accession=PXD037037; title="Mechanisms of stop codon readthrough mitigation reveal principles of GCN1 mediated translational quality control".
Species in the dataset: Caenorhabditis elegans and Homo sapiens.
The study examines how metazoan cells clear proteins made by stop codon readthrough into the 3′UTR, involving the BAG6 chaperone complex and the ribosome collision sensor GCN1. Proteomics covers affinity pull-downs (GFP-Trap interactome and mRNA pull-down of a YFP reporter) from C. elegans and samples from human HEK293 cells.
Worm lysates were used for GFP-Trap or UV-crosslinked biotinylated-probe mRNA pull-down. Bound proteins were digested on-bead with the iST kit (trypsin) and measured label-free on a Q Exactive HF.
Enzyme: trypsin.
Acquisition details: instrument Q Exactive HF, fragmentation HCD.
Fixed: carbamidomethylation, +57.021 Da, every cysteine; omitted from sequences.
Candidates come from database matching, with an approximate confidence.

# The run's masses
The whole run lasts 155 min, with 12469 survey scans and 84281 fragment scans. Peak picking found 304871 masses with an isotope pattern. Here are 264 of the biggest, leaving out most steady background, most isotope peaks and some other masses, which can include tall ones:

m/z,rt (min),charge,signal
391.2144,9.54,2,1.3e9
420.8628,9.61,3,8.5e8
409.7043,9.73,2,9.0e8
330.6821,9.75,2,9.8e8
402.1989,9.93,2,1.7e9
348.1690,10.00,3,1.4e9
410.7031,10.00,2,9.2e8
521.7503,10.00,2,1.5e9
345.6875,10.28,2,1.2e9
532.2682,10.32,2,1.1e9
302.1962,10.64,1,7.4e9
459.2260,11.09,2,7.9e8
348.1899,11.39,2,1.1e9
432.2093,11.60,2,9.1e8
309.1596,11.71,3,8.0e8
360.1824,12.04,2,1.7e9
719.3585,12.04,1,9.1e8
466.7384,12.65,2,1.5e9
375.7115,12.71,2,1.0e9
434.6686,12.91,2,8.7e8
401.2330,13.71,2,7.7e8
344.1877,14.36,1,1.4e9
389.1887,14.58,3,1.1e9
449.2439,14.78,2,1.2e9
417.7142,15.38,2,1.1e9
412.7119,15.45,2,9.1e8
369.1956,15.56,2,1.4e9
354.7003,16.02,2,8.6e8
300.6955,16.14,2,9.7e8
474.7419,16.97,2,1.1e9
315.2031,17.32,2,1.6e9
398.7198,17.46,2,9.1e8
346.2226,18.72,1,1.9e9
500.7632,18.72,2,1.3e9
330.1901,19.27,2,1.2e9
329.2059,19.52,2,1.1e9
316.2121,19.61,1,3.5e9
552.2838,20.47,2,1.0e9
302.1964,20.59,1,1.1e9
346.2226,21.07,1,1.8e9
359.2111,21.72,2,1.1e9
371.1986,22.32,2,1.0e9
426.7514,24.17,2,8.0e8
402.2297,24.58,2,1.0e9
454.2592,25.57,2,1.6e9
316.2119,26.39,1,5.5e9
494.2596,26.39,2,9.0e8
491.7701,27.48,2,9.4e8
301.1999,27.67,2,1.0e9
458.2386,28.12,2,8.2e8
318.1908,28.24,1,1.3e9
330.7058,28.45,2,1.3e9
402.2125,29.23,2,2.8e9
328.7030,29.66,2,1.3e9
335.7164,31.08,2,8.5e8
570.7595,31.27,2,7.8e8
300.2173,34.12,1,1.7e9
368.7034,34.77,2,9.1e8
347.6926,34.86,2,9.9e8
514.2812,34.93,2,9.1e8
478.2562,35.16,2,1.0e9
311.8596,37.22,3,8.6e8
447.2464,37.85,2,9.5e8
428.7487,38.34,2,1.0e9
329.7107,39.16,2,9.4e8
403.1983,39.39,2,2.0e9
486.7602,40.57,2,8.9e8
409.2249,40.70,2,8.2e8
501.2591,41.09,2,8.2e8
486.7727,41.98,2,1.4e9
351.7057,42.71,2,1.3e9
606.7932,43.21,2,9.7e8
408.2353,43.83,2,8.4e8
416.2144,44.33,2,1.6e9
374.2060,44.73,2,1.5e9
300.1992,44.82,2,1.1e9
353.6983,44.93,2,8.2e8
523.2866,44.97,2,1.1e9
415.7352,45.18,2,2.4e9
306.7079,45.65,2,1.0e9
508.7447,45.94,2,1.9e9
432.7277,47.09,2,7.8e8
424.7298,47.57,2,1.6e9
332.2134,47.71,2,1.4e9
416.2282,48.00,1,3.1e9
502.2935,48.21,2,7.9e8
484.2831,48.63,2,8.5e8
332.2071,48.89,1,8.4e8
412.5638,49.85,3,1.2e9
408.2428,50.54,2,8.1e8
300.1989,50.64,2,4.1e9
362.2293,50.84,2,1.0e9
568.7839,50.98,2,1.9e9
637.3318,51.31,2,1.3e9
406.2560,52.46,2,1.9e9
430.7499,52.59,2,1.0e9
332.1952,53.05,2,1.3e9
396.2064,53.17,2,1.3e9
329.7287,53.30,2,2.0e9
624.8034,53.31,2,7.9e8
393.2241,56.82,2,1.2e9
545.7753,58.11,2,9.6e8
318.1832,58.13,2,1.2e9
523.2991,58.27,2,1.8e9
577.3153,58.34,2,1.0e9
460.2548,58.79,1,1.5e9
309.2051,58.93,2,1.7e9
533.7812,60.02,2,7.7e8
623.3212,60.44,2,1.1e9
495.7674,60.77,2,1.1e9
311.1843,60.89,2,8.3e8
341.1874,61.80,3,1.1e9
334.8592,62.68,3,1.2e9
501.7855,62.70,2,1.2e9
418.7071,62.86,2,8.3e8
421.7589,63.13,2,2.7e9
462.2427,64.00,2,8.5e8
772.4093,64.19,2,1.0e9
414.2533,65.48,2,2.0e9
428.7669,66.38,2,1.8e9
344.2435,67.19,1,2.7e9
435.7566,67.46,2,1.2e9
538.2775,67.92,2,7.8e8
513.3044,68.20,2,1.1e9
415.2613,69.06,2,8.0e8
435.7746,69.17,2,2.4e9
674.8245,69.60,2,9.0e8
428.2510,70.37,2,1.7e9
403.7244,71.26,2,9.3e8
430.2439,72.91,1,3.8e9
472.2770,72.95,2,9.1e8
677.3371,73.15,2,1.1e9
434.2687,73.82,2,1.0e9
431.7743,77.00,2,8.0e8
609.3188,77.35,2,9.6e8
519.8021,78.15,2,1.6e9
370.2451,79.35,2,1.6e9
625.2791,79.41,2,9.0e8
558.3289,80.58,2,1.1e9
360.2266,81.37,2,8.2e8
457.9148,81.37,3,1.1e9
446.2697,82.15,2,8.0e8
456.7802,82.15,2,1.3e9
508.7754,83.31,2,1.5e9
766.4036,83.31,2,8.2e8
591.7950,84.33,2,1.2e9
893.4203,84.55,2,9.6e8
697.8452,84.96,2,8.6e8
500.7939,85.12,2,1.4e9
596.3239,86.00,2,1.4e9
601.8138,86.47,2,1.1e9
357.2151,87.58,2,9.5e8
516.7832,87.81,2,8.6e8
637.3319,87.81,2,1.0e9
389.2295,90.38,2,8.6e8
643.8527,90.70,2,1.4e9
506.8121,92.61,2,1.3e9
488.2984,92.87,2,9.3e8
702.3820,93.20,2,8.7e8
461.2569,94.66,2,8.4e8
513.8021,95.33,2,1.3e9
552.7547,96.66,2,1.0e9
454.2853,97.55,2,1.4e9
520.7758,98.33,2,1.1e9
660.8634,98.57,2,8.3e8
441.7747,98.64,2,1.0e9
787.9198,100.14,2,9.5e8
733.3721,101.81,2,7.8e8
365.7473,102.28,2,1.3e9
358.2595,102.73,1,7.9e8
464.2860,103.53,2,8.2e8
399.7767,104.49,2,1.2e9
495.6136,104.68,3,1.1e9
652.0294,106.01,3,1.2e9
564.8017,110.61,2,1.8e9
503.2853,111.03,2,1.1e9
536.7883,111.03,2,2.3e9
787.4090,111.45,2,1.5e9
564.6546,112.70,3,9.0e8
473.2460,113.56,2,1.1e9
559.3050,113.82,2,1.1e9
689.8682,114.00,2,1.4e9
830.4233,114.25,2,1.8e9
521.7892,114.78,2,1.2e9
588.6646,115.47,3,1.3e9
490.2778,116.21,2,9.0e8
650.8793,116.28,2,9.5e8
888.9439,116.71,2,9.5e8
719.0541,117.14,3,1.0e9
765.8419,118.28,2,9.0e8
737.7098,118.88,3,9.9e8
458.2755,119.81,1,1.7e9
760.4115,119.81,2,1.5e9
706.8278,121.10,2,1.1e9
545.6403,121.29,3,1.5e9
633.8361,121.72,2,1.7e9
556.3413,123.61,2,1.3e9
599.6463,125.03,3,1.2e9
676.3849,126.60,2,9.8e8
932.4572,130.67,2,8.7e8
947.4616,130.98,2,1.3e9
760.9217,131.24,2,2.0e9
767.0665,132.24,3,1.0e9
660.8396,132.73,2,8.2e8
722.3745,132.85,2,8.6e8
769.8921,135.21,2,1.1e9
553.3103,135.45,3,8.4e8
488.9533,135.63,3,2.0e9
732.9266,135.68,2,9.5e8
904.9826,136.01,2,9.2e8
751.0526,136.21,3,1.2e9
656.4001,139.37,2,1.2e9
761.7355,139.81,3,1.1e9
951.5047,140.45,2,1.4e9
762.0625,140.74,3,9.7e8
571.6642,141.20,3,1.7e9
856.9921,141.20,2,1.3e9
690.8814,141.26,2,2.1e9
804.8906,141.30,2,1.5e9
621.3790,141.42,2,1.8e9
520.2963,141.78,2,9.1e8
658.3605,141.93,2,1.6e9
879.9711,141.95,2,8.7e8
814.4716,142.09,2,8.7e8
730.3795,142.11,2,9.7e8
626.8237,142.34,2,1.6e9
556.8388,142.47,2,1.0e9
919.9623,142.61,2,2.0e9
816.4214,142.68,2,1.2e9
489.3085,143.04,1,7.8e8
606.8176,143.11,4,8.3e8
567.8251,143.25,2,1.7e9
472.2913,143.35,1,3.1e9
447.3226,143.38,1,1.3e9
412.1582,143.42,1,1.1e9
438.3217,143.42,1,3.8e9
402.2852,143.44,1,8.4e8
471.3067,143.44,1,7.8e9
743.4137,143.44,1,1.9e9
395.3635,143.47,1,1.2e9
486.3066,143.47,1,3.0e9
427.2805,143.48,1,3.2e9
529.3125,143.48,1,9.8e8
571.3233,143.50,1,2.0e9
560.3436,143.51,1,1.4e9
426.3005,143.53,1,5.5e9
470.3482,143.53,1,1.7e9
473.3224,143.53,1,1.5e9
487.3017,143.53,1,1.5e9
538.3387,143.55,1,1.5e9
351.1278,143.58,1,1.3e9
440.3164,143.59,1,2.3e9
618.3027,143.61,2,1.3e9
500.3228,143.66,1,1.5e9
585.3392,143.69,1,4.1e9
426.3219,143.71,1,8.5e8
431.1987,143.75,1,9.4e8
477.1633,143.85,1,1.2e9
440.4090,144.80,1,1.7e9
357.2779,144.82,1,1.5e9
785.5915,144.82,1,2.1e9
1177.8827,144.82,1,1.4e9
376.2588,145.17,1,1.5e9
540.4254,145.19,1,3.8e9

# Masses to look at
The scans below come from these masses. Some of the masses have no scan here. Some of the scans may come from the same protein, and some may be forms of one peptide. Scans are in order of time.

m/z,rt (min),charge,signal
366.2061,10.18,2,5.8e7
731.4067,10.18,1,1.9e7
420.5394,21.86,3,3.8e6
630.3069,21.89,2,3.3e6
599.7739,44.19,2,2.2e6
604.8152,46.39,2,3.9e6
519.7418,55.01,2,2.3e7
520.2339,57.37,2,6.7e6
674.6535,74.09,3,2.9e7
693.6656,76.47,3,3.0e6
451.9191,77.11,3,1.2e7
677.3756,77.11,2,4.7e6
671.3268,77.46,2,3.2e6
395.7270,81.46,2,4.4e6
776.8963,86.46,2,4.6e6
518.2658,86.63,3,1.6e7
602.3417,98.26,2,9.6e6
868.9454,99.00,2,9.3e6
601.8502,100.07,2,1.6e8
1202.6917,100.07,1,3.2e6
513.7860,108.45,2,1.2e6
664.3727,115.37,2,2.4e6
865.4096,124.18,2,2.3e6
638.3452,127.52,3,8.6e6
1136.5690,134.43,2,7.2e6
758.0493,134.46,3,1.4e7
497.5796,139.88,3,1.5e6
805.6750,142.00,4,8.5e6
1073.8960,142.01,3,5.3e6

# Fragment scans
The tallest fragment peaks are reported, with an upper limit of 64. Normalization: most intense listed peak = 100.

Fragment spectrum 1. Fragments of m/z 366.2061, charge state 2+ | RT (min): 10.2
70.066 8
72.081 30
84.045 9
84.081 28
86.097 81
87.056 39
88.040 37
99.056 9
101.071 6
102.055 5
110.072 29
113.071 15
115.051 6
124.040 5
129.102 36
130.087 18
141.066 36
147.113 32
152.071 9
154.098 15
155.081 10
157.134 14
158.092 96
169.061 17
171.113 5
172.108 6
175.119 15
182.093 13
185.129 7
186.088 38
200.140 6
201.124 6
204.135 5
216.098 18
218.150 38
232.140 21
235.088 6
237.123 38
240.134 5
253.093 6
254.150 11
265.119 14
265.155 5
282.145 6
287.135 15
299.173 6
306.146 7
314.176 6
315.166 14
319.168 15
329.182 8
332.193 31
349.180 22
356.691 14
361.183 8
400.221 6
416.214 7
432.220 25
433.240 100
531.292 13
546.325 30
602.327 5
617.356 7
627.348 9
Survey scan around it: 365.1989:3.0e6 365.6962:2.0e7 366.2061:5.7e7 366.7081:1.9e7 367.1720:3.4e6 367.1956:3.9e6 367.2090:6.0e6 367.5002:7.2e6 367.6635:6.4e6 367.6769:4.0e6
What it could be:
1) NAITNAK	confident
Source protein: Acetyl-CoA hydrolase (acer-1, Q18599)
Peaks accounted for: 84.081 imm. K-NH3 | 86.097 imm. L/I | 87.056 a1 | 129.102 y1-H2O | 130.087 y1-NH3 | 147.113 y1 | 157.134 internal AI-CO | 158.092 a2 | 169.061 b2-NH3 | 185.129 internal AI | 186.088 b2 | 200.140 y2-H2O | 201.124 y2-NH3 | 216.098 internal TN | 218.150 y2 | 265.155 y5-NH3^2 | 282.145 b3-NH3 | 287.135 internal TNA | 299.173 b3 | 315.166 y3-NH3 | 329.182 internal ITN | 332.193 y3 | 400.221 b4 | 416.214 y4-NH3 | 433.240 y4 | 546.325 y5 | 617.356 y6

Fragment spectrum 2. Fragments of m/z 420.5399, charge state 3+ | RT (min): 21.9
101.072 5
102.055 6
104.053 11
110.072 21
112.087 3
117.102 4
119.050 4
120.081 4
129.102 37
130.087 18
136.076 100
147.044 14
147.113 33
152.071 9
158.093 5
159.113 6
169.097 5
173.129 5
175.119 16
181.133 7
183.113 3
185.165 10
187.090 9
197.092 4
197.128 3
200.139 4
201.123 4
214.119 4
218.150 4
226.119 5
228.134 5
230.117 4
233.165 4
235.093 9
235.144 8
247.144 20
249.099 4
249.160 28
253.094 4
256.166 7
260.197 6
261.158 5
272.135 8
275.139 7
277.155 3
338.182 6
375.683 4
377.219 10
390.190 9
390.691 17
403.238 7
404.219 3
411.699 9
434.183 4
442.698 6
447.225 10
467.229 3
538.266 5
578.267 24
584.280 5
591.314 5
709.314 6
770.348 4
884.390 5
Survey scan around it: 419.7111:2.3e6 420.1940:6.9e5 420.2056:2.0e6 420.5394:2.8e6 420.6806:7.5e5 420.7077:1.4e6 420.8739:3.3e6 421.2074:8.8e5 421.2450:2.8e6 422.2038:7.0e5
What it could be:
1) YIVNGEHDANK	confident
Source protein: Eukaryotic translation initiation factor 5 (C37C3.2, Q22918)
Peaks accounted for: 102.055 imm. E | 110.072 imm. H | 129.102 y1-H2O | 130.087 y1-NH3 | 136.076 imm. Y | 147.113 y1 | 249.160 a2 | 261.158 y2 | 277.155 b2 | 434.183 y8-NH3^2 | 442.698 y8^2 | 447.225 y4 | 584.280 y5 | 770.348 y7 | 884.390 y8

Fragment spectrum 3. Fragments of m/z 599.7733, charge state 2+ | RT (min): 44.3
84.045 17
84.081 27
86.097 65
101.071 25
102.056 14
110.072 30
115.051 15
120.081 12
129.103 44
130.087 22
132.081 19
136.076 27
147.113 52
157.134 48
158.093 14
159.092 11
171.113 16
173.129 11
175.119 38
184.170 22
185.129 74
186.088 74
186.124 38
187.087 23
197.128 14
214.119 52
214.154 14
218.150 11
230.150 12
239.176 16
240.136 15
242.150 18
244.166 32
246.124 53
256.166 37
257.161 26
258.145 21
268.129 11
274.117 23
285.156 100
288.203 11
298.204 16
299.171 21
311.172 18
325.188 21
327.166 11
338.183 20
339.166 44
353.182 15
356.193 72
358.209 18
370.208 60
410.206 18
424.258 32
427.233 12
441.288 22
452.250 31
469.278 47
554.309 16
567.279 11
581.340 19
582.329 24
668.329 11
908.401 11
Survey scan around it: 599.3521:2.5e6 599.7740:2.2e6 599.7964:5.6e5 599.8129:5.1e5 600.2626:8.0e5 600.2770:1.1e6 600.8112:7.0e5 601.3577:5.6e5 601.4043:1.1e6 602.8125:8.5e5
What it could be:
1) SWQETYEQK	fairly confident
Source protein: Phosphatidylinositol 4-kinase type 2 (CELE_ZC8.6, Q23083)
Peaks accounted for: 84.045 imm. E-H2O | 84.081 imm. K-NH3 | 101.071 imm. Q | 102.056 imm. E | 129.103 y1-H2O | 130.087 y1-NH3 | 136.076 imm. Y | 147.113 y1 | 159.092 imm. W | 246.124 a2 | 257.161 y2-H2O | 258.145 y2-NH3 | 274.117 b2 | 567.279 y4 | 668.329 y5 | 908.401 y7-NH3

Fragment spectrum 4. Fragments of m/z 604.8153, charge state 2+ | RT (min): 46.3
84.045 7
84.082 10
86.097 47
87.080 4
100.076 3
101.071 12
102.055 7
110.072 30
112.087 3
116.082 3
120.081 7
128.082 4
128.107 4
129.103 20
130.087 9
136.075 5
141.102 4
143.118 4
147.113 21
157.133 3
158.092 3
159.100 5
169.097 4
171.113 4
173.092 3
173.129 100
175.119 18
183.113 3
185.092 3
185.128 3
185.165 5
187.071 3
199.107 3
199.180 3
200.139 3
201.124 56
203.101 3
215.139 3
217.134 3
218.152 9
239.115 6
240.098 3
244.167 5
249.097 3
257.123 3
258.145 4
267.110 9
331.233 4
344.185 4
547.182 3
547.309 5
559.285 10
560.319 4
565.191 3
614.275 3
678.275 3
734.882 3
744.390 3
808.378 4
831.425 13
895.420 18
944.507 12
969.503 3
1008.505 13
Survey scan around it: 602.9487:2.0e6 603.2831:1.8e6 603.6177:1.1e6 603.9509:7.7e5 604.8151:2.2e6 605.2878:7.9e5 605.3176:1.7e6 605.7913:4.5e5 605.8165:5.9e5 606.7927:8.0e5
What it could be:
1) TVISNM[Oxidation]SEIAK	confident
Source protein: Eukaryotic translation initiation factor 5 (C37C3.2, Q22918)
Peaks accounted for: 84.045 imm. E-H2O | 84.082 imm. K-NH3 | 86.097 imm. L/I | 102.055 imm. E | 129.103 y1-H2O | 130.087 y1-NH3 | 147.113 y1 | 157.133 internal IA-CO | 173.129 a2 | 183.113 b2-H2O | 185.128 internal IA | 200.139 y2-H2O | 201.124 b2 | 218.152 y2 | 331.233 y3 | 547.309 y5 | 744.390 y7-CH4SO | 831.425 y8-CH4SO | 895.420 y8 | 944.507 y9-CH4SO | 1008.505 y9

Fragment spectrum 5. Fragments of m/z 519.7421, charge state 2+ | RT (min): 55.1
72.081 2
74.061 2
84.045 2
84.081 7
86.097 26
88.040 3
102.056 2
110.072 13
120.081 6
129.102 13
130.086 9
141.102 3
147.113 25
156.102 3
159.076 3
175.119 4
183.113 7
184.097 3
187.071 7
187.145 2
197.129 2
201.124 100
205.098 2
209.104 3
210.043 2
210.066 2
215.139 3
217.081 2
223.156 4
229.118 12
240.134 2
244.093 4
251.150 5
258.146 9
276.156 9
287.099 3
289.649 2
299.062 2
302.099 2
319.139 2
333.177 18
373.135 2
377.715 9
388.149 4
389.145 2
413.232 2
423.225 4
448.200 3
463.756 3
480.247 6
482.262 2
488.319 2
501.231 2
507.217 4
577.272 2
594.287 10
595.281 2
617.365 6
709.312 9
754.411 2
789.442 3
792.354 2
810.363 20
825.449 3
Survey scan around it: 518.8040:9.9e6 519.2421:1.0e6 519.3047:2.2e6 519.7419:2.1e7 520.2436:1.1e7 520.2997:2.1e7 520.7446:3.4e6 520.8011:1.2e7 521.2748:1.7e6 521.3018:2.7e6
What it could be:
1) DLTDNGFEK	confident
Source protein: GyrI-like small molecule binding domain-containing protein (CELE_T24H7.9, Q7JPE4)
Peaks accounted for: 74.061 imm. T | 84.045 imm. E-H2O | 84.081 imm. K-NH3 | 86.097 imm. L/I | 88.040 a1 | 102.056 imm. E | 120.081 imm. F | 129.102 y1-H2O | 130.086 y1-NH3 | 147.113 y1 | 187.145 internal LT-CO | 197.129 internal LT-H2O | 201.124 a2 | 205.098 internal GF | 215.139 internal LT | 217.081 internal TD | 229.118 b2 | 258.146 y2-H2O | 276.156 y2 | 287.099 internal DNG | 319.139 internal NGF | 388.149 internal TDNG | 423.225 y3 | 480.247 y4 | 594.287 y5 | 709.312 y6 | 792.354 y7-H2O | 810.363 y7

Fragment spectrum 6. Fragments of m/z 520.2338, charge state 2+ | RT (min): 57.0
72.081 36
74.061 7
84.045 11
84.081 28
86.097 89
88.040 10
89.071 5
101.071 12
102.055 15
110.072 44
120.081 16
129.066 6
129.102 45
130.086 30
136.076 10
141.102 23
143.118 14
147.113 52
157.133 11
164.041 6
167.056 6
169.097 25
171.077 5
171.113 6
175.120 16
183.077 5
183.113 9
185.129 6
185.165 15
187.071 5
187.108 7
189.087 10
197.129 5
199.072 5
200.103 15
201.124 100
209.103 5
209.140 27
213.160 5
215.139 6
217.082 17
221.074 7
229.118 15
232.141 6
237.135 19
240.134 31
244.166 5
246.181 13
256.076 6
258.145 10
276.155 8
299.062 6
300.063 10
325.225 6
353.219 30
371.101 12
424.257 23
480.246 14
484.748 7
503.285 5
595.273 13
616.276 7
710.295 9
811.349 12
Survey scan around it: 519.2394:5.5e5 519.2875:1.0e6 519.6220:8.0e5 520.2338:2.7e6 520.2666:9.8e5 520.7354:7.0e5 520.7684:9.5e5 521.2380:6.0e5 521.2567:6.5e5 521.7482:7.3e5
Compared with scan 5, this peptide measures about 0.98 Da heavier. The peaks in common include that scan's b2, y1, y2 and y4. Moved by the same mass: that scan's y5 to 595.273, y6 to 710.295, y7 to 811.349.
What it could be:
1) DLTDN[Deamidated]GFEK	confident
Source protein: GyrI-like small molecule binding domain-containing protein (CELE_T24H7.9, Q7JPE4)
Peaks accounted for: 74.061 imm. T | 84.045 imm. E-H2O | 84.081 imm. K-NH3 | 86.097 imm. L/I | 88.040 a1 | 102.055 imm. E | 120.081 imm. F | 129.102 y1-H2O | 130.086 y1-NH3 | 147.113 y1 | 201.124 a2 | 229.118 b2 | 258.145 y2-H2O | 276.155 y2 | 480.246 y4 | 595.273 y5 | 710.295 y6 | 811.349 y7

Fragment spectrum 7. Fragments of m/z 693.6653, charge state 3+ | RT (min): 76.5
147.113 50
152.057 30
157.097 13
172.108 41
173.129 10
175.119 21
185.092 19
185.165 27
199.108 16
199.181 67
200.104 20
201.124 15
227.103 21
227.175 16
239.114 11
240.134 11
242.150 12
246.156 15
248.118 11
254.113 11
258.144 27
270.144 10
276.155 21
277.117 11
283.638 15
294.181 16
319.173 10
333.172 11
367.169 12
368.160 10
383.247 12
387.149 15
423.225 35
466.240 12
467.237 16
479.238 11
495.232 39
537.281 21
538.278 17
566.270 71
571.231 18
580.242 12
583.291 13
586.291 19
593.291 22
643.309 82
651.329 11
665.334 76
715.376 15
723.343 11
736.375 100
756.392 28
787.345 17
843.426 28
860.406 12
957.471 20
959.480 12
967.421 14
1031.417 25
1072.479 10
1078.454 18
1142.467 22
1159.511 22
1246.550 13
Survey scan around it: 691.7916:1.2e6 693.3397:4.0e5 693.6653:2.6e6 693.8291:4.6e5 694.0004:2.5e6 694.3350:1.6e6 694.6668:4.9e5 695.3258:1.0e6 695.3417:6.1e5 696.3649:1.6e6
What it could be:
1) GAATGHAVAPSSDNSIGYFEK	confident
Source protein: ATP synthase F(0) complex subunit B1, mitochondrial (asb-1, Q20053)
Peaks accounted for: 147.113 y1 | 157.097 internal PS-CO | 172.108 a3 | 173.129 internal SI-CO | 185.092 internal PS | 200.104 b3 | 201.124 internal SI | 239.114 b6-H2O^2 | 242.150 internal AVA | 248.118 b6^2 | 258.144 y2-H2O | 276.155 y2 | 277.117 internal FE | 283.638 b7^2 | 333.172 b8^2 | 368.160 internal GYF | 387.149 internal PSSD | 423.225 y3 | 467.237 a6 | 479.238 y8^2 | 495.232 b6 | 566.270 b7 | 586.291 y4 | 643.309 y5 | 665.334 b8 | 736.375 b9 | 756.392 y6 | 843.426 y7 | 957.471 y8 | 1246.550 y11

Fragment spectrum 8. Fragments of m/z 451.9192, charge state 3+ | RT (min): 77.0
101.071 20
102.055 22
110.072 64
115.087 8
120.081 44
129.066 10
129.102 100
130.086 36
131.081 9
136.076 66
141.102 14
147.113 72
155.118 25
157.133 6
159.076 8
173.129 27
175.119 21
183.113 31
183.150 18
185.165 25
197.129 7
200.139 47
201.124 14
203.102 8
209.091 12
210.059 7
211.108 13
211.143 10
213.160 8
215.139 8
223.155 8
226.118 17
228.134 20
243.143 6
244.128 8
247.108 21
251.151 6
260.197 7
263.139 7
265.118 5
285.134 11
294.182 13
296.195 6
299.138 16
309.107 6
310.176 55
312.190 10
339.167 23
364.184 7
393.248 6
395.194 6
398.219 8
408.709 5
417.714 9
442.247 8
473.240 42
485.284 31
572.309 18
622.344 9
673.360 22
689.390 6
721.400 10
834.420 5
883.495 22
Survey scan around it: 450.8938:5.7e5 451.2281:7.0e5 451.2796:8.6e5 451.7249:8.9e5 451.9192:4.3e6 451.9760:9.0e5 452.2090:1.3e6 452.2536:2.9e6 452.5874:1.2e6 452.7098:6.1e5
What it could be:
1) NLDKPLTVYYK	confident
Source protein: GyrI-like small molecule binding domain-containing protein (CELE_T24H7.9, Q7JPE4)
Peaks accounted for: 129.102 y1-H2O | 130.086 y1-NH3 | 136.076 imm. Y | 147.113 y1 | 200.139 a2 | 211.108 b2-NH3 | 228.134 b2 | 294.182 internal PLT-H2O | 310.176 y2 | 312.190 internal PLT | 364.184 internal TVY | 442.247 y7^2 | 473.240 y3 | 572.309 y4 | 673.360 y5 | 883.495 y7

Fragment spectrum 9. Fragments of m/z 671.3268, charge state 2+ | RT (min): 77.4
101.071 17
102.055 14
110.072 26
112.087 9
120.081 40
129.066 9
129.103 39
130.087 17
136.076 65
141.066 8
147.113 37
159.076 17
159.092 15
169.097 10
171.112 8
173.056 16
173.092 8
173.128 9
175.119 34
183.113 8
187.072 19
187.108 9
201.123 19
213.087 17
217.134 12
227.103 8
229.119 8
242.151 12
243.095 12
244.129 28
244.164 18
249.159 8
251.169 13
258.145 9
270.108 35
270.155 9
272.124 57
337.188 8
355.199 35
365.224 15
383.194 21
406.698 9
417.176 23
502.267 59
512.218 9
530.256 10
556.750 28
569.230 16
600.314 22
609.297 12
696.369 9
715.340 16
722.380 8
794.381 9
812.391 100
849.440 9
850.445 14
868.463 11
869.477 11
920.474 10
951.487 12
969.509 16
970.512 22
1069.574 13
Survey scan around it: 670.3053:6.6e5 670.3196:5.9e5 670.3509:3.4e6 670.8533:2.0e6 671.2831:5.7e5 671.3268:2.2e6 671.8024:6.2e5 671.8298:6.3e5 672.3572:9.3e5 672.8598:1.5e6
What it could be:
1) FPDGIPN[Deamidated]GGNQPK	confident
Source protein: Cuticle collagen rol-6 (rol-6, P20784)
Peaks accounted for: 101.071 imm. Q | 120.081 imm. F | 129.103 y1-H2O | 130.087 y1-NH3 | 147.113 y1 | 217.134 a2 | 244.164 y2 | 270.108 internal PDG | 355.199 y3-NH3 | 383.194 internal PDGI | 406.698 y8^2 | 417.176 b4 | 502.267 a5 | 530.256 b5 | 569.230 internal PN[Deamidated]GGNQ | 600.314 y6 | 609.297 b6-H2O | 715.340 y7 | 812.391 y8

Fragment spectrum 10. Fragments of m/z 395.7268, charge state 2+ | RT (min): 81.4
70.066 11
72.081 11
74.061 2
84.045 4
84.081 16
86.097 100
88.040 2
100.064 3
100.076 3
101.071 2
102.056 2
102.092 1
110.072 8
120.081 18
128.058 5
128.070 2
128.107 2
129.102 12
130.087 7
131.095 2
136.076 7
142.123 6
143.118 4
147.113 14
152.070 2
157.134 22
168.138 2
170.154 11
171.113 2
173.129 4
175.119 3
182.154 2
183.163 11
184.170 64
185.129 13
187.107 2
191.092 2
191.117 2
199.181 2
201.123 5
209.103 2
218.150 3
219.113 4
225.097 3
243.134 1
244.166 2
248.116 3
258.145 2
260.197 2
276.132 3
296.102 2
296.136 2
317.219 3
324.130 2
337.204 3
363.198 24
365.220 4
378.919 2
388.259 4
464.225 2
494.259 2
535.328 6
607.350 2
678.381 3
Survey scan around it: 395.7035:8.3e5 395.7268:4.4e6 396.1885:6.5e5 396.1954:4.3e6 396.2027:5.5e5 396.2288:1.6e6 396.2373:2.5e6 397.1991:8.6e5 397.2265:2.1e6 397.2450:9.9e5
What it could be: not identified

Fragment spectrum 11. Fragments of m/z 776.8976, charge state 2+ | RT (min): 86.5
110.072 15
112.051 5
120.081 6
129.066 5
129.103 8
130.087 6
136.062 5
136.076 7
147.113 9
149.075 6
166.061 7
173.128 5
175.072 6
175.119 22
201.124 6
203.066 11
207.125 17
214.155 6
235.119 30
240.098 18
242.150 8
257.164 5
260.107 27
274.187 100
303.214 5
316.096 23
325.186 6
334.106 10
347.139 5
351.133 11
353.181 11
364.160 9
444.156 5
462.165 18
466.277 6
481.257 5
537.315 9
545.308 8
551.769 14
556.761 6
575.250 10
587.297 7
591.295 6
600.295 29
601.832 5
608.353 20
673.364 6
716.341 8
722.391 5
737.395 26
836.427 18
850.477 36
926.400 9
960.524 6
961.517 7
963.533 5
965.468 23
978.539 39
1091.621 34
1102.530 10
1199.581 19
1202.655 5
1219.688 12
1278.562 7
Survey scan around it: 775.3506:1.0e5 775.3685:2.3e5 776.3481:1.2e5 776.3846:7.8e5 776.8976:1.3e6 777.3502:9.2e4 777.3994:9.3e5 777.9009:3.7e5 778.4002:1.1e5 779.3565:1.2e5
What it could be:
1) DSMQLQLEAAYRK	confident
Source protein: ATP synthase F(0) complex subunit B1, mitochondrial (asb-1, Q20053)
Peaks accounted for: 129.103 y1-H2O | 130.087 y1-NH3 | 136.076 imm. Y | 147.113 y1 | 175.072 a2 | 203.066 b2 | 303.214 y2 | 316.096 b3-H2O | 334.106 b3 | 347.139 internal SMQ | 444.156 b4-H2O | 462.165 b4 | 466.277 y3 | 481.257 y8-NH3^2 | 537.315 y4 | 575.250 b5 | 601.832 y10-NH3^2 | 608.353 y5 | 737.395 y6 | 850.477 y7 | 960.524 y8-H2O | 961.517 y8-NH3 | 978.539 y8 | 1091.621 y9 | 1202.655 y10-NH3 | 1219.688 y10

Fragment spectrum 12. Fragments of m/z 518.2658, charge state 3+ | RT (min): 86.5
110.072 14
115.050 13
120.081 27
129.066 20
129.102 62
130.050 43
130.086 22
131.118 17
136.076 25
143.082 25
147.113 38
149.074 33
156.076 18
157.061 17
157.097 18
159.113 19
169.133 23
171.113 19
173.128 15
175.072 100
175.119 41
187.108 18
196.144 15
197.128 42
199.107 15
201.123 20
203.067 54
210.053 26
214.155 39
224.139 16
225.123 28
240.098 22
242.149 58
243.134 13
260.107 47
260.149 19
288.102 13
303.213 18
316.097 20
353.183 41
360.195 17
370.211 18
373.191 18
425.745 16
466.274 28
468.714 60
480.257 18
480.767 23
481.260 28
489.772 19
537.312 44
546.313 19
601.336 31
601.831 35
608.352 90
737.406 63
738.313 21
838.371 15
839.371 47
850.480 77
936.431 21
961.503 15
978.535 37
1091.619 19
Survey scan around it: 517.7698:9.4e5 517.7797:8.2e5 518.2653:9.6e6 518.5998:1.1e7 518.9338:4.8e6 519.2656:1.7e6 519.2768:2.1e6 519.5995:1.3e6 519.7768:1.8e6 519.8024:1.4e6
The same neutral mass as scan 11, at another charge and at about the same time. Shared peaks include that scan's y2, y3, y4, y5, y6, y7, y8 and y9.
What it could be:
1) DSMQLQLEAAYRK	confident
Source protein: ATP synthase F(0) complex subunit B1, mitochondrial (asb-1, Q20053)
Peaks accounted for: 129.102 y1-H2O | 130.086 y1-NH3 | 136.076 imm. Y | 143.082 internal AA | 147.113 y1 | 175.072 a2 | 203.067 b2 | 214.155 internal QL-CO | 225.123 internal LE-H2O | 242.149 internal QL | 243.134 internal LE | 260.107 internal MQ | 303.213 y2 | 316.097 b3-H2O | 360.195 y6-H2O^2 | 370.211 internal QLQ | 373.191 internal MQL | 425.745 y7^2 | 466.274 y3 | 480.767 y8-H2O^2 | 481.260 y8-NH3^2 | 489.772 y8^2 | 537.312 y4 | 546.313 y9^2 | 601.336 y10-H2O^2 | 601.831 y10-NH3^2 | 608.352 y5 | 737.406 y6 | 850.480 y7 | 961.503 y8-NH3 | 978.535 y8 | 1091.619 y9

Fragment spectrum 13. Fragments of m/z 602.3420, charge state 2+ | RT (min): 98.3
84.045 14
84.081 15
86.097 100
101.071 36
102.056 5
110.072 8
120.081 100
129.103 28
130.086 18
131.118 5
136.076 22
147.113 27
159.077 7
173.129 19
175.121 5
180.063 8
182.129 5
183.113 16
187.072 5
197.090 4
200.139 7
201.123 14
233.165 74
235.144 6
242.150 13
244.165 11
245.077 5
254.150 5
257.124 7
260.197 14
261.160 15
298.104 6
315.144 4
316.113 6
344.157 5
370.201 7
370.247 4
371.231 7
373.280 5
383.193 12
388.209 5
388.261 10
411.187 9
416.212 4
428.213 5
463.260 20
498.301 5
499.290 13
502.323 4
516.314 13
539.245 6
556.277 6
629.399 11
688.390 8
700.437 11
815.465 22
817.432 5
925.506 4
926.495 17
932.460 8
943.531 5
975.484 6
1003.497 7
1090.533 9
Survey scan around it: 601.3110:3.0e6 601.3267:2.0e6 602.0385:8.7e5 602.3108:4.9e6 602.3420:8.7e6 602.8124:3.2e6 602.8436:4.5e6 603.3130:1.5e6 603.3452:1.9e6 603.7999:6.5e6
What it could be:
1) FLQN[Deamidated]AIQQLK	confident
Source protein: ATP synthase F(0) complex subunit B1, mitochondrial (asb-1, Q20053)
Peaks accounted for: 84.045 imm. Q-NH3 | 84.081 imm. K-NH3 | 86.097 imm. L/I | 101.071 imm. Q | 120.081 imm. F | 129.103 y1-H2O | 130.086 y1-NH3 | 147.113 y1 | 159.077 internal N[Deamidated]A-CO | 187.072 internal N[Deamidated]A | 233.165 a2 | 242.150 internal LQ | 257.124 internal QQ | 260.197 y2 | 261.160 b2 | 370.247 y3-H2O | 371.231 y3-NH3 | 428.213 internal LQN[Deamidated]A | 498.301 y4-H2O | 499.290 y4-NH3 | 516.314 y4 | 629.399 y5 | 700.437 y6 | 815.465 y7 | 926.495 y8-NH3 | 943.531 y8

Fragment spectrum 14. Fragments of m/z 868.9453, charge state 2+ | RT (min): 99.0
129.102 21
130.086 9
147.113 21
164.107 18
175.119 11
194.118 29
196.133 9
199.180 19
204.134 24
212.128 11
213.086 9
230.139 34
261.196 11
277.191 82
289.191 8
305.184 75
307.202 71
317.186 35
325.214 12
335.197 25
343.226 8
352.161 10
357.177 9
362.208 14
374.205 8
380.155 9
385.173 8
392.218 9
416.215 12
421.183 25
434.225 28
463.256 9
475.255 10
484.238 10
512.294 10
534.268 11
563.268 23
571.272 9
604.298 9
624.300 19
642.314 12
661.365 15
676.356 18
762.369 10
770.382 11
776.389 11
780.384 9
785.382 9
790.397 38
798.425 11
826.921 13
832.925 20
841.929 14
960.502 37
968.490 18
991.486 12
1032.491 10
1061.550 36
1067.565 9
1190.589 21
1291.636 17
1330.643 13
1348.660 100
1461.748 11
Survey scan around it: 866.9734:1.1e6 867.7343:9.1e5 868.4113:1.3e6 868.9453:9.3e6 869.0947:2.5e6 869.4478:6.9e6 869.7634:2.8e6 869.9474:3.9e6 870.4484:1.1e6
What it could be: not identified

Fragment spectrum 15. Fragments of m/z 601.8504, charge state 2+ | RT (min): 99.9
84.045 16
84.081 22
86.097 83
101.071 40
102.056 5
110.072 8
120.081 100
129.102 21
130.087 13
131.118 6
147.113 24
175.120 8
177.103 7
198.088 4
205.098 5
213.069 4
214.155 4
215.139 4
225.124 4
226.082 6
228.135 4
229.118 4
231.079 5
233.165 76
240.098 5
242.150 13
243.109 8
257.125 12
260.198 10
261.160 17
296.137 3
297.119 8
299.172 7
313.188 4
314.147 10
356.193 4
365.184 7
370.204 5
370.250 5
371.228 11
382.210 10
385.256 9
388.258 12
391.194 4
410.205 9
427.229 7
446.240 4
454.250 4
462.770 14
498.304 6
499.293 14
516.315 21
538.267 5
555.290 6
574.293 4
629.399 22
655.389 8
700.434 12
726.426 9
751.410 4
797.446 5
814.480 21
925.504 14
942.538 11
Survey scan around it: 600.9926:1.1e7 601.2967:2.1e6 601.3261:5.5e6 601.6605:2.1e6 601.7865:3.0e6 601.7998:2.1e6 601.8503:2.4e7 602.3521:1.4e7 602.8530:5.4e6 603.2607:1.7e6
Compared with scan 13, this peptide measures about 0.98 Da lighter. Recurring here: scan 13's b2, y1, y2, y4, y5 and y6. Shifted by that mass: that scan's y7 to 814.480, y8 to 942.538.
What it could be:
1) FLQNAIQQLK	confident
Source protein: ATP synthase F(0) complex subunit B1, mitochondrial (asb-1, Q20053)
Peaks accounted for: 84.045 imm. Q-NH3 | 84.081 imm. K-NH3 | 86.097 imm. L/I | 101.071 imm. Q | 120.081 imm. F | 129.102 y1-H2O | 130.087 y1-NH3 | 147.113 y1 | 214.155 internal LQ-CO | 233.165 a2 | 242.150 internal LQ | 243.109 internal QN | 257.125 internal QQ | 260.198 y2 | 261.160 b2 | 299.172 internal NAI | 313.188 internal AIQ | 314.147 internal QNA | 356.193 internal LQN | 371.228 y3-NH3 | 388.258 y3 | 427.229 internal LQNA | 498.304 y4-H2O | 499.293 y4-NH3 | 516.315 y4 | 574.293 b5 | 629.399 y5 | 700.434 y6 | 814.480 y7 | 942.538 y8

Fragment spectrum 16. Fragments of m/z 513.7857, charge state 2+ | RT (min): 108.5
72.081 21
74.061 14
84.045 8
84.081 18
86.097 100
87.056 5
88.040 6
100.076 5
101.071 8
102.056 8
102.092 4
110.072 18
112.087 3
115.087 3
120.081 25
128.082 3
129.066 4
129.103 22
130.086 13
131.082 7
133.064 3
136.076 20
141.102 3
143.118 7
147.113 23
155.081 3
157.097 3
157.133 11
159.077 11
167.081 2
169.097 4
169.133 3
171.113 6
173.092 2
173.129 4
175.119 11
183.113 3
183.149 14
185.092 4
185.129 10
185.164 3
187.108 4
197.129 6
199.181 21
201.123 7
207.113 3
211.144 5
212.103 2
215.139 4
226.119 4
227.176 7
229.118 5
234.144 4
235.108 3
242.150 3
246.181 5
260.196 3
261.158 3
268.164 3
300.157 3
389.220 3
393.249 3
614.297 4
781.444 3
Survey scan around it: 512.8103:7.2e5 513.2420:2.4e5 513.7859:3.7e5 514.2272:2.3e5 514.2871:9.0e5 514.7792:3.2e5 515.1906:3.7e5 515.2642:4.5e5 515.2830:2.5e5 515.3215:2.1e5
What it could be:
1) TGSFQLFVK	fairly confident
Source protein: Phosphatidylinositol 4-kinase type 2 (CELE_ZC8.6, Q23083)
Peaks accounted for: 72.081 imm. V | 74.061 a1 | 84.045 imm. Q-NH3 | 84.081 imm. K-NH3 | 86.097 imm. L/I | 101.071 imm. Q | 120.081 imm. F | 129.103 y1-H2O | 130.086 y1-NH3 | 131.082 a2 | 147.113 y1 | 159.077 b2 | 207.113 internal SF-CO | 235.108 internal SF | 242.150 internal QL | 246.181 y2 | 261.158 internal LF | 389.220 internal FQL | 393.249 y3

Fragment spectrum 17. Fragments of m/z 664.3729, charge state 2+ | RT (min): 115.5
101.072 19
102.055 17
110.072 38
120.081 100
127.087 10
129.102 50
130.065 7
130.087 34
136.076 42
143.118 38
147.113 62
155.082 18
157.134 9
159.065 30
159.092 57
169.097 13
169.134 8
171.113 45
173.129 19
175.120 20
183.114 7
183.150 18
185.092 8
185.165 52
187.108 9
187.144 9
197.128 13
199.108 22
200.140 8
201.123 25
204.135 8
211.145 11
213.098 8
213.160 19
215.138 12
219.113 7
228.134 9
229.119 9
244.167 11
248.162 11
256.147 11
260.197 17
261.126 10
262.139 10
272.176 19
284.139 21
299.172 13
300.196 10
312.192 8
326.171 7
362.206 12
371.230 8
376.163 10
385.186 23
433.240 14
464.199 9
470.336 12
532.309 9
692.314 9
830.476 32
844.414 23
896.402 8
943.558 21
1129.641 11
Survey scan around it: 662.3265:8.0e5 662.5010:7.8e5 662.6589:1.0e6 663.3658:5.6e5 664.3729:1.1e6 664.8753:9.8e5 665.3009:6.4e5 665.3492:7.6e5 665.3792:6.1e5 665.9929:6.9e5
What it could be:
1) TPWIGLQVANTK	confident
Source protein: Glutathione synthetase (gss-1, Q21549)
Peaks accounted for: 101.072 imm. Q | 129.102 y1-H2O | 130.087 y1-NH3 | 147.113 y1 | 159.092 imm. W | 171.113 a2 | 199.108 b2 | 248.162 y2 | 299.172 internal GLQ | 362.206 y3 | 385.186 b3 | 433.240 y4 | 532.309 y5 | 830.476 y8 | 943.558 y9 | 1129.641 y10

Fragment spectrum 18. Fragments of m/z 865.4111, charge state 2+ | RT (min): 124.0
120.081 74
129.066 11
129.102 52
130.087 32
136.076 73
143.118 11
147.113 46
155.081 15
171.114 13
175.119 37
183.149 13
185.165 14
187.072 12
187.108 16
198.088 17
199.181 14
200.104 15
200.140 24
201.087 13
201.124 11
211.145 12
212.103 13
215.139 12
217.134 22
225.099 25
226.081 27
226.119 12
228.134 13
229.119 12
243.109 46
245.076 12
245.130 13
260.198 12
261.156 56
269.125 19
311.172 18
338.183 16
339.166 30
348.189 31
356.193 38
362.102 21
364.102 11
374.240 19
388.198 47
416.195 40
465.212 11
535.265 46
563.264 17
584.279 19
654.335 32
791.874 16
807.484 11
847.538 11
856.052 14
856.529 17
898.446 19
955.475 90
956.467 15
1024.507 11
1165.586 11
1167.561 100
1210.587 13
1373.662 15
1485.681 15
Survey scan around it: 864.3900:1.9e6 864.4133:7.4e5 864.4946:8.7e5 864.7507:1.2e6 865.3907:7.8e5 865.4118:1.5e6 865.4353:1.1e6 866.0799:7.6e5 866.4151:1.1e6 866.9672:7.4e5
What it could be:
1) FPGGGFPDGPFPNGGGPR	fairly confident
Source protein: Cuticle collagen rol-6 (rol-6, P20784)
Peaks accounted for: 120.081 imm. F | 175.119 y1 | 212.103 internal PGG | 217.134 a2 | 245.130 b2 | 269.125 internal PNG | 388.198 a5 | 416.195 b5 | 535.265 a6 | 563.264 b6 | 584.279 y12^2 | 654.335 y7 | 791.874 y17^2 | 898.446 y9 | 955.475 y10 | 1167.561 y12 | 1485.681 y16

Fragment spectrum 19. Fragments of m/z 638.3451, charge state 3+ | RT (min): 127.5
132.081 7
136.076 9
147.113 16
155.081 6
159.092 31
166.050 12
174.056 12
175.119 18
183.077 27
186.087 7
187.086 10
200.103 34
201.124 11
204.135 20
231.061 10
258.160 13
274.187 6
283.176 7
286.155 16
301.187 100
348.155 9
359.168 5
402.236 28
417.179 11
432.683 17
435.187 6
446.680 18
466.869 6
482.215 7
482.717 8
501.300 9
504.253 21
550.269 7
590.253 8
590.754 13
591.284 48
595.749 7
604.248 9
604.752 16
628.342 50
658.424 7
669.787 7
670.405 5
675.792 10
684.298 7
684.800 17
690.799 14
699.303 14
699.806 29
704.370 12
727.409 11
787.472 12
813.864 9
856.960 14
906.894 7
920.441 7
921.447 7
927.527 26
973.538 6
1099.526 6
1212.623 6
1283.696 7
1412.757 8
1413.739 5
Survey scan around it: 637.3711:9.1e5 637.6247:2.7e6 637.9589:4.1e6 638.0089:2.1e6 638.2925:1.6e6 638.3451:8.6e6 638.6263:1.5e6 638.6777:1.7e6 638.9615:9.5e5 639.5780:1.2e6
What it could be:
1) AQEDELRSIANAIVTPGK as its M+1 isotope	fairly confident
Source protein: Fructose-bisphosphate aldolase 1 (aldo-1, P54216)
Peaks accounted for: 147.113 y1 | 183.077 b2-NH3 | 200.103 b2 | 204.135 y2 | 283.176 y3-H2O | 301.187 y3 | 402.236 y4 | 501.300 y5 | 670.405 y13^2 | 856.960 y16^2

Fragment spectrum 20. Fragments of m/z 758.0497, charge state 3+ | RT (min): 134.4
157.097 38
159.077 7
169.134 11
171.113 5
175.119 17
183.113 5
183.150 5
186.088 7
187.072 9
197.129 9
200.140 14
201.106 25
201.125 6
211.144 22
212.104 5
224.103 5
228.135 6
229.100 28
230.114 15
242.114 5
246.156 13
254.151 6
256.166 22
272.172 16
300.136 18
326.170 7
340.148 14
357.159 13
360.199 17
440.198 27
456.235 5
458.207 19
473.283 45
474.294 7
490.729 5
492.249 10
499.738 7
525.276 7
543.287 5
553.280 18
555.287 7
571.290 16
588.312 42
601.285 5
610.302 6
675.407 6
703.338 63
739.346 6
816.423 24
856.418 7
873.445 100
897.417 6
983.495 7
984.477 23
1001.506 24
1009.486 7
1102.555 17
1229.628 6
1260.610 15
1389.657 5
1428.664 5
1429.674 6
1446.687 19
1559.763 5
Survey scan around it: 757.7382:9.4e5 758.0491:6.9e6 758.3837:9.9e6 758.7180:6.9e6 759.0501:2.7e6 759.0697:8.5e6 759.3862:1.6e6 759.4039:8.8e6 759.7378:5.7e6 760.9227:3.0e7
What it could be:
1) GVVPMAGTIGEGTTQGLDDLNAR	confident
Source protein: Fructose-bisphosphate aldolase 1 (aldo-1, P54216)
Peaks accounted for: 157.097 b2 | 159.077 internal GT | 169.134 internal VP-CO | 171.113 internal IG | 175.119 y1 | 186.088 internal QG | 187.072 internal GE | 197.129 internal VP | 200.140 internal LN-CO | 201.106 internal PM-CO | 212.104 internal TQ-H2O | 228.135 internal LN | 229.100 internal PM | 230.114 internal TQ | 246.156 y2 | 256.166 b3 | 300.136 internal PMA | 357.159 internal PMAG | 360.199 y3 | 458.207 internal PMAGT | 473.283 y4 | 492.249 y9-H2O^2 | 571.290 y5-NH3 | 588.312 y5 | 703.338 y6 | 816.423 y7 | 856.418 y8-NH3 | 873.445 y8 | 983.495 y9-H2O | 984.477 y9-NH3 | 1001.506 y9 | 1102.555 y10 | 1260.610 y12 | 1389.657 y13 | 1428.664 y14-H2O | 1429.674 y14-H2O M+1 | 1446.687 y14 | 1559.763 y15

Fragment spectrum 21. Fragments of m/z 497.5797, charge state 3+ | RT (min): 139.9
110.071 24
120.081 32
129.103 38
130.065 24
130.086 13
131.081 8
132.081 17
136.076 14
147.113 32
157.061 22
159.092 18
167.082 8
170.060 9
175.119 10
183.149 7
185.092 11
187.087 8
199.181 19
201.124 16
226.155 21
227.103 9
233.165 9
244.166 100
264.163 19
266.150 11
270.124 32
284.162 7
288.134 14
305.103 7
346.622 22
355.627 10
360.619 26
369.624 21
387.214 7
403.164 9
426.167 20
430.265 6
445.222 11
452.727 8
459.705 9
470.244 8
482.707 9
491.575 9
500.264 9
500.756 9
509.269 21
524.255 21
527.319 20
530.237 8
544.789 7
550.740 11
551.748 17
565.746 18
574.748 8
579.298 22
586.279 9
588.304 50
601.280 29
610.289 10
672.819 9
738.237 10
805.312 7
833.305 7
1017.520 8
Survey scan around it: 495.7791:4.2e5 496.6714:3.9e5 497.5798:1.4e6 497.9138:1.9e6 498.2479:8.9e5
What it could be:
1) EWSAPELLPSVPK plus a calcium ion in place of two protons (+37.947 Da), site not determined	fairly confident
Source protein: ATP synthase F(0) complex subunit B1, mitochondrial (asb-1, Q20053)
Peaks accounted for: 129.103 y1-H2O | 130.086 y1-NH3 | 147.113 y1 | 159.092 imm. W | 226.155 y2-H2O | 244.166 y2 | 264.163 y5^2 | 266.150 internal PSV-H2O | 284.162 internal PSV | 288.134 a2 | 403.164 b3 | 430.265 y4 | 491.575 parent-H2O^3 | 500.264 y9-H2O^2 | 500.756 y9-NH3^2 | 509.269 y9^2 | 527.319 y5 | 544.789 y10^2 | 579.298 y11-H2O^2 | 588.304 y11^2 | 738.237 b6 | 833.305 b7-H2O | 1017.520 y9

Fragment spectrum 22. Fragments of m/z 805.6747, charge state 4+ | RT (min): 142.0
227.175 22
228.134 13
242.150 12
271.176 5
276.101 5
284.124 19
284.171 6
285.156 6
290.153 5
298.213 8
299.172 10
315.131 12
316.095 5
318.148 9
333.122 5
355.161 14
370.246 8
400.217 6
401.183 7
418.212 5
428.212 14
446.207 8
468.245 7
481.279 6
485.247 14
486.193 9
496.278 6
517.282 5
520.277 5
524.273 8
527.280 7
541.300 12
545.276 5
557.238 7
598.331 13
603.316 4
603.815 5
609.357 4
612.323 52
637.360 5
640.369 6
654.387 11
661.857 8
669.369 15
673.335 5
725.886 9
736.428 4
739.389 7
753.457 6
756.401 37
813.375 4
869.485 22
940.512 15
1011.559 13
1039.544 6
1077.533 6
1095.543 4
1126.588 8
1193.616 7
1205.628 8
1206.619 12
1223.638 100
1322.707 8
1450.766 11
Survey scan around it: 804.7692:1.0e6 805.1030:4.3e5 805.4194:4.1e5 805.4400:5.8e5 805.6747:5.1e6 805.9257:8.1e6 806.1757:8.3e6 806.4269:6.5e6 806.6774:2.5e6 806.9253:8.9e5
What it could be:
1) IIAENLVDNGATLQM[Oxidation]GIGAVPDAALSALSNHK	confident
Source protein: Acetyl-CoA hydrolase (acer-1, Q18599)
Peaks accounted for: 227.175 b2 | 228.134 internal NL | 242.150 internal LQ | 276.101 internal QM[Oxidation] | 284.124 internal PDA | 284.171 y2 | 298.213 b3 | 299.172 internal GIGA | 315.131 internal AEN | 318.148 internal M[Oxidation]GI | 333.122 internal QM[Oxidation]G | 355.161 internal PDAA | 428.212 internal IAEN | 446.207 internal LQM[Oxidation]G | 468.245 internal PDAAL | 485.247 y4 | 524.273 b5-NH3 | 541.300 b5 | 598.331 y5 | 603.316 y12-H2O^2 | 603.815 y12-NH3^2 | 612.323 y12^2 | 637.360 b6-NH3 | 654.387 b6 | 661.857 y13^2 | 669.369 y6 | 725.886 y15^2 | 736.428 b7-NH3 | 753.457 b7 | 756.401 y7 | 869.485 y8 | 1011.559 y10 | 1039.544 b10 | 1126.588 y11 | 1193.616 b12-H2O | 1205.628 y12-H2O | 1206.619 y12-NH3 | 1223.638 y12 | 1322.707 y13 | 1450.766 y15

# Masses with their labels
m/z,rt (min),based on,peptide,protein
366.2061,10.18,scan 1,NAITNAK,acer-1
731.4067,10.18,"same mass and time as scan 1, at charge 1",NAITNAK,acer-1
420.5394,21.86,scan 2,YIVNGEHDANK,C37C3.2
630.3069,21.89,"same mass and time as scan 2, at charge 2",YIVNGEHDANK,C37C3.2
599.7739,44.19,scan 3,SWQETYEQK,Phosphatidylinositol 4-kinase type 2 (Q23083)
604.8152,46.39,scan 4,TVISNM[Oxidation]SEIAK,C37C3.2
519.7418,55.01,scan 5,DLTDNGFEK,GyrI-like small molecule binding domain-containing protein (Q7JPE4)
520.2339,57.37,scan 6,DLTDN[Deamidated]GFEK,GyrI-like small molecule binding domain-containing protein (Q7JPE4)
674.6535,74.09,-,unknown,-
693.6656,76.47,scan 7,GAATGHAVAPSSDNSIGYFEK,asb-1
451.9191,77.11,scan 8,NLDKPLTVYYK,GyrI-like small molecule binding domain-containing protein (Q7JPE4)
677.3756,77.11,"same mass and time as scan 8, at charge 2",NLDKPLTVYYK,GyrI-like small molecule binding domain-containing protein (Q7JPE4)
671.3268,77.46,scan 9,FPDGIPN[Deamidated]GGNQPK,rol-6
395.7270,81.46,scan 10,unknown,-
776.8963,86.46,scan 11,DSMQLQLEAAYRK,asb-1
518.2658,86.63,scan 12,DSMQLQLEAAYRK,asb-1
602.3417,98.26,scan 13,FLQN[Deamidated]AIQQLK,asb-1
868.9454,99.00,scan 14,unknown,-
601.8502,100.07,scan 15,FLQNAIQQLK,asb-1
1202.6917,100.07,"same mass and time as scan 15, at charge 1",FLQNAIQQLK,asb-1
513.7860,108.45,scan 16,TGSFQLFVK,Phosphatidylinositol 4-kinase type 2 (Q23083)
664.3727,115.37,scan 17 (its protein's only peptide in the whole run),TPWIGLQVANTK,gss-1 (rests on one peptide)
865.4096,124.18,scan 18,FPGGGFPDGPFPNGGGPR,rol-6
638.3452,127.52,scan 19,AQEDELRSIANAIVTPGK as its M+1 isotope,aldo-1
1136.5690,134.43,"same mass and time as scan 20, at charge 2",GVVPMAGTIGEGTTQGLDDLNAR,aldo-1
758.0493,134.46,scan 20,GVVPMAGTIGEGTTQGLDDLNAR,aldo-1
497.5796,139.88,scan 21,EWSAPELLPSVPK with a calcium ion in place of two protons (+37.947 Da) (unlocalised),asb-1
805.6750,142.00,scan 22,IIAENLVDNGATLQM[Oxidation]GIGAVPDAALSALSNHK,acer-1
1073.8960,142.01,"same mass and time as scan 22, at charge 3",IIAENLVDNGATLQM[Oxidation]GIGAVPDAALSALSNHK,acer-1

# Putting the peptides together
- Scans 1 and 22: 2 peptides of Acetyl-CoA hydrolase (acer-1, Q18599). These scans cover residues 234-265 and 285-291 of its 471 residues.
- Scans 2 and 4: 2 peptides of Eukaryotic translation initiation factor 5 (C37C3.2, Q22918). These scans cover residues 34-44 and 74-84 of its 436 residues.
- Scans 3 and 16: 2 peptides of Phosphatidylinositol 4-kinase type 2 (CELE_ZC8.6, Q23083). These scans cover residues 257-265 and 574-582 of its 593 residues.
- Scans 5, 6 and 8: 2 peptides of GyrI-like small molecule binding domain-containing protein (CELE_T24H7.9, Q7JPE4). These scans cover residues 40-50 and 118-126 of its 239 residues.
- Scans 7, 11, 12, 13, 15 and 21: 4 peptides of ATP synthase F(0) complex subunit B1, mitochondrial (asb-1, Q20053). These scans cover residues 21-41, 68-80, 224-236 and 288-297 of its 301 residues.
- Scans 9 and 18: 2 peptides of Cuticle collagen rol-6 (rol-6, P20784). These scans cover residues 106-136 of its 348 residues.
- Scans 19 and 20: 2 peptides of Fructose-bisphosphate aldolase 1 (aldo-1, P54216). These scans cover residues 11-28 and 112-134 of its 366 residues.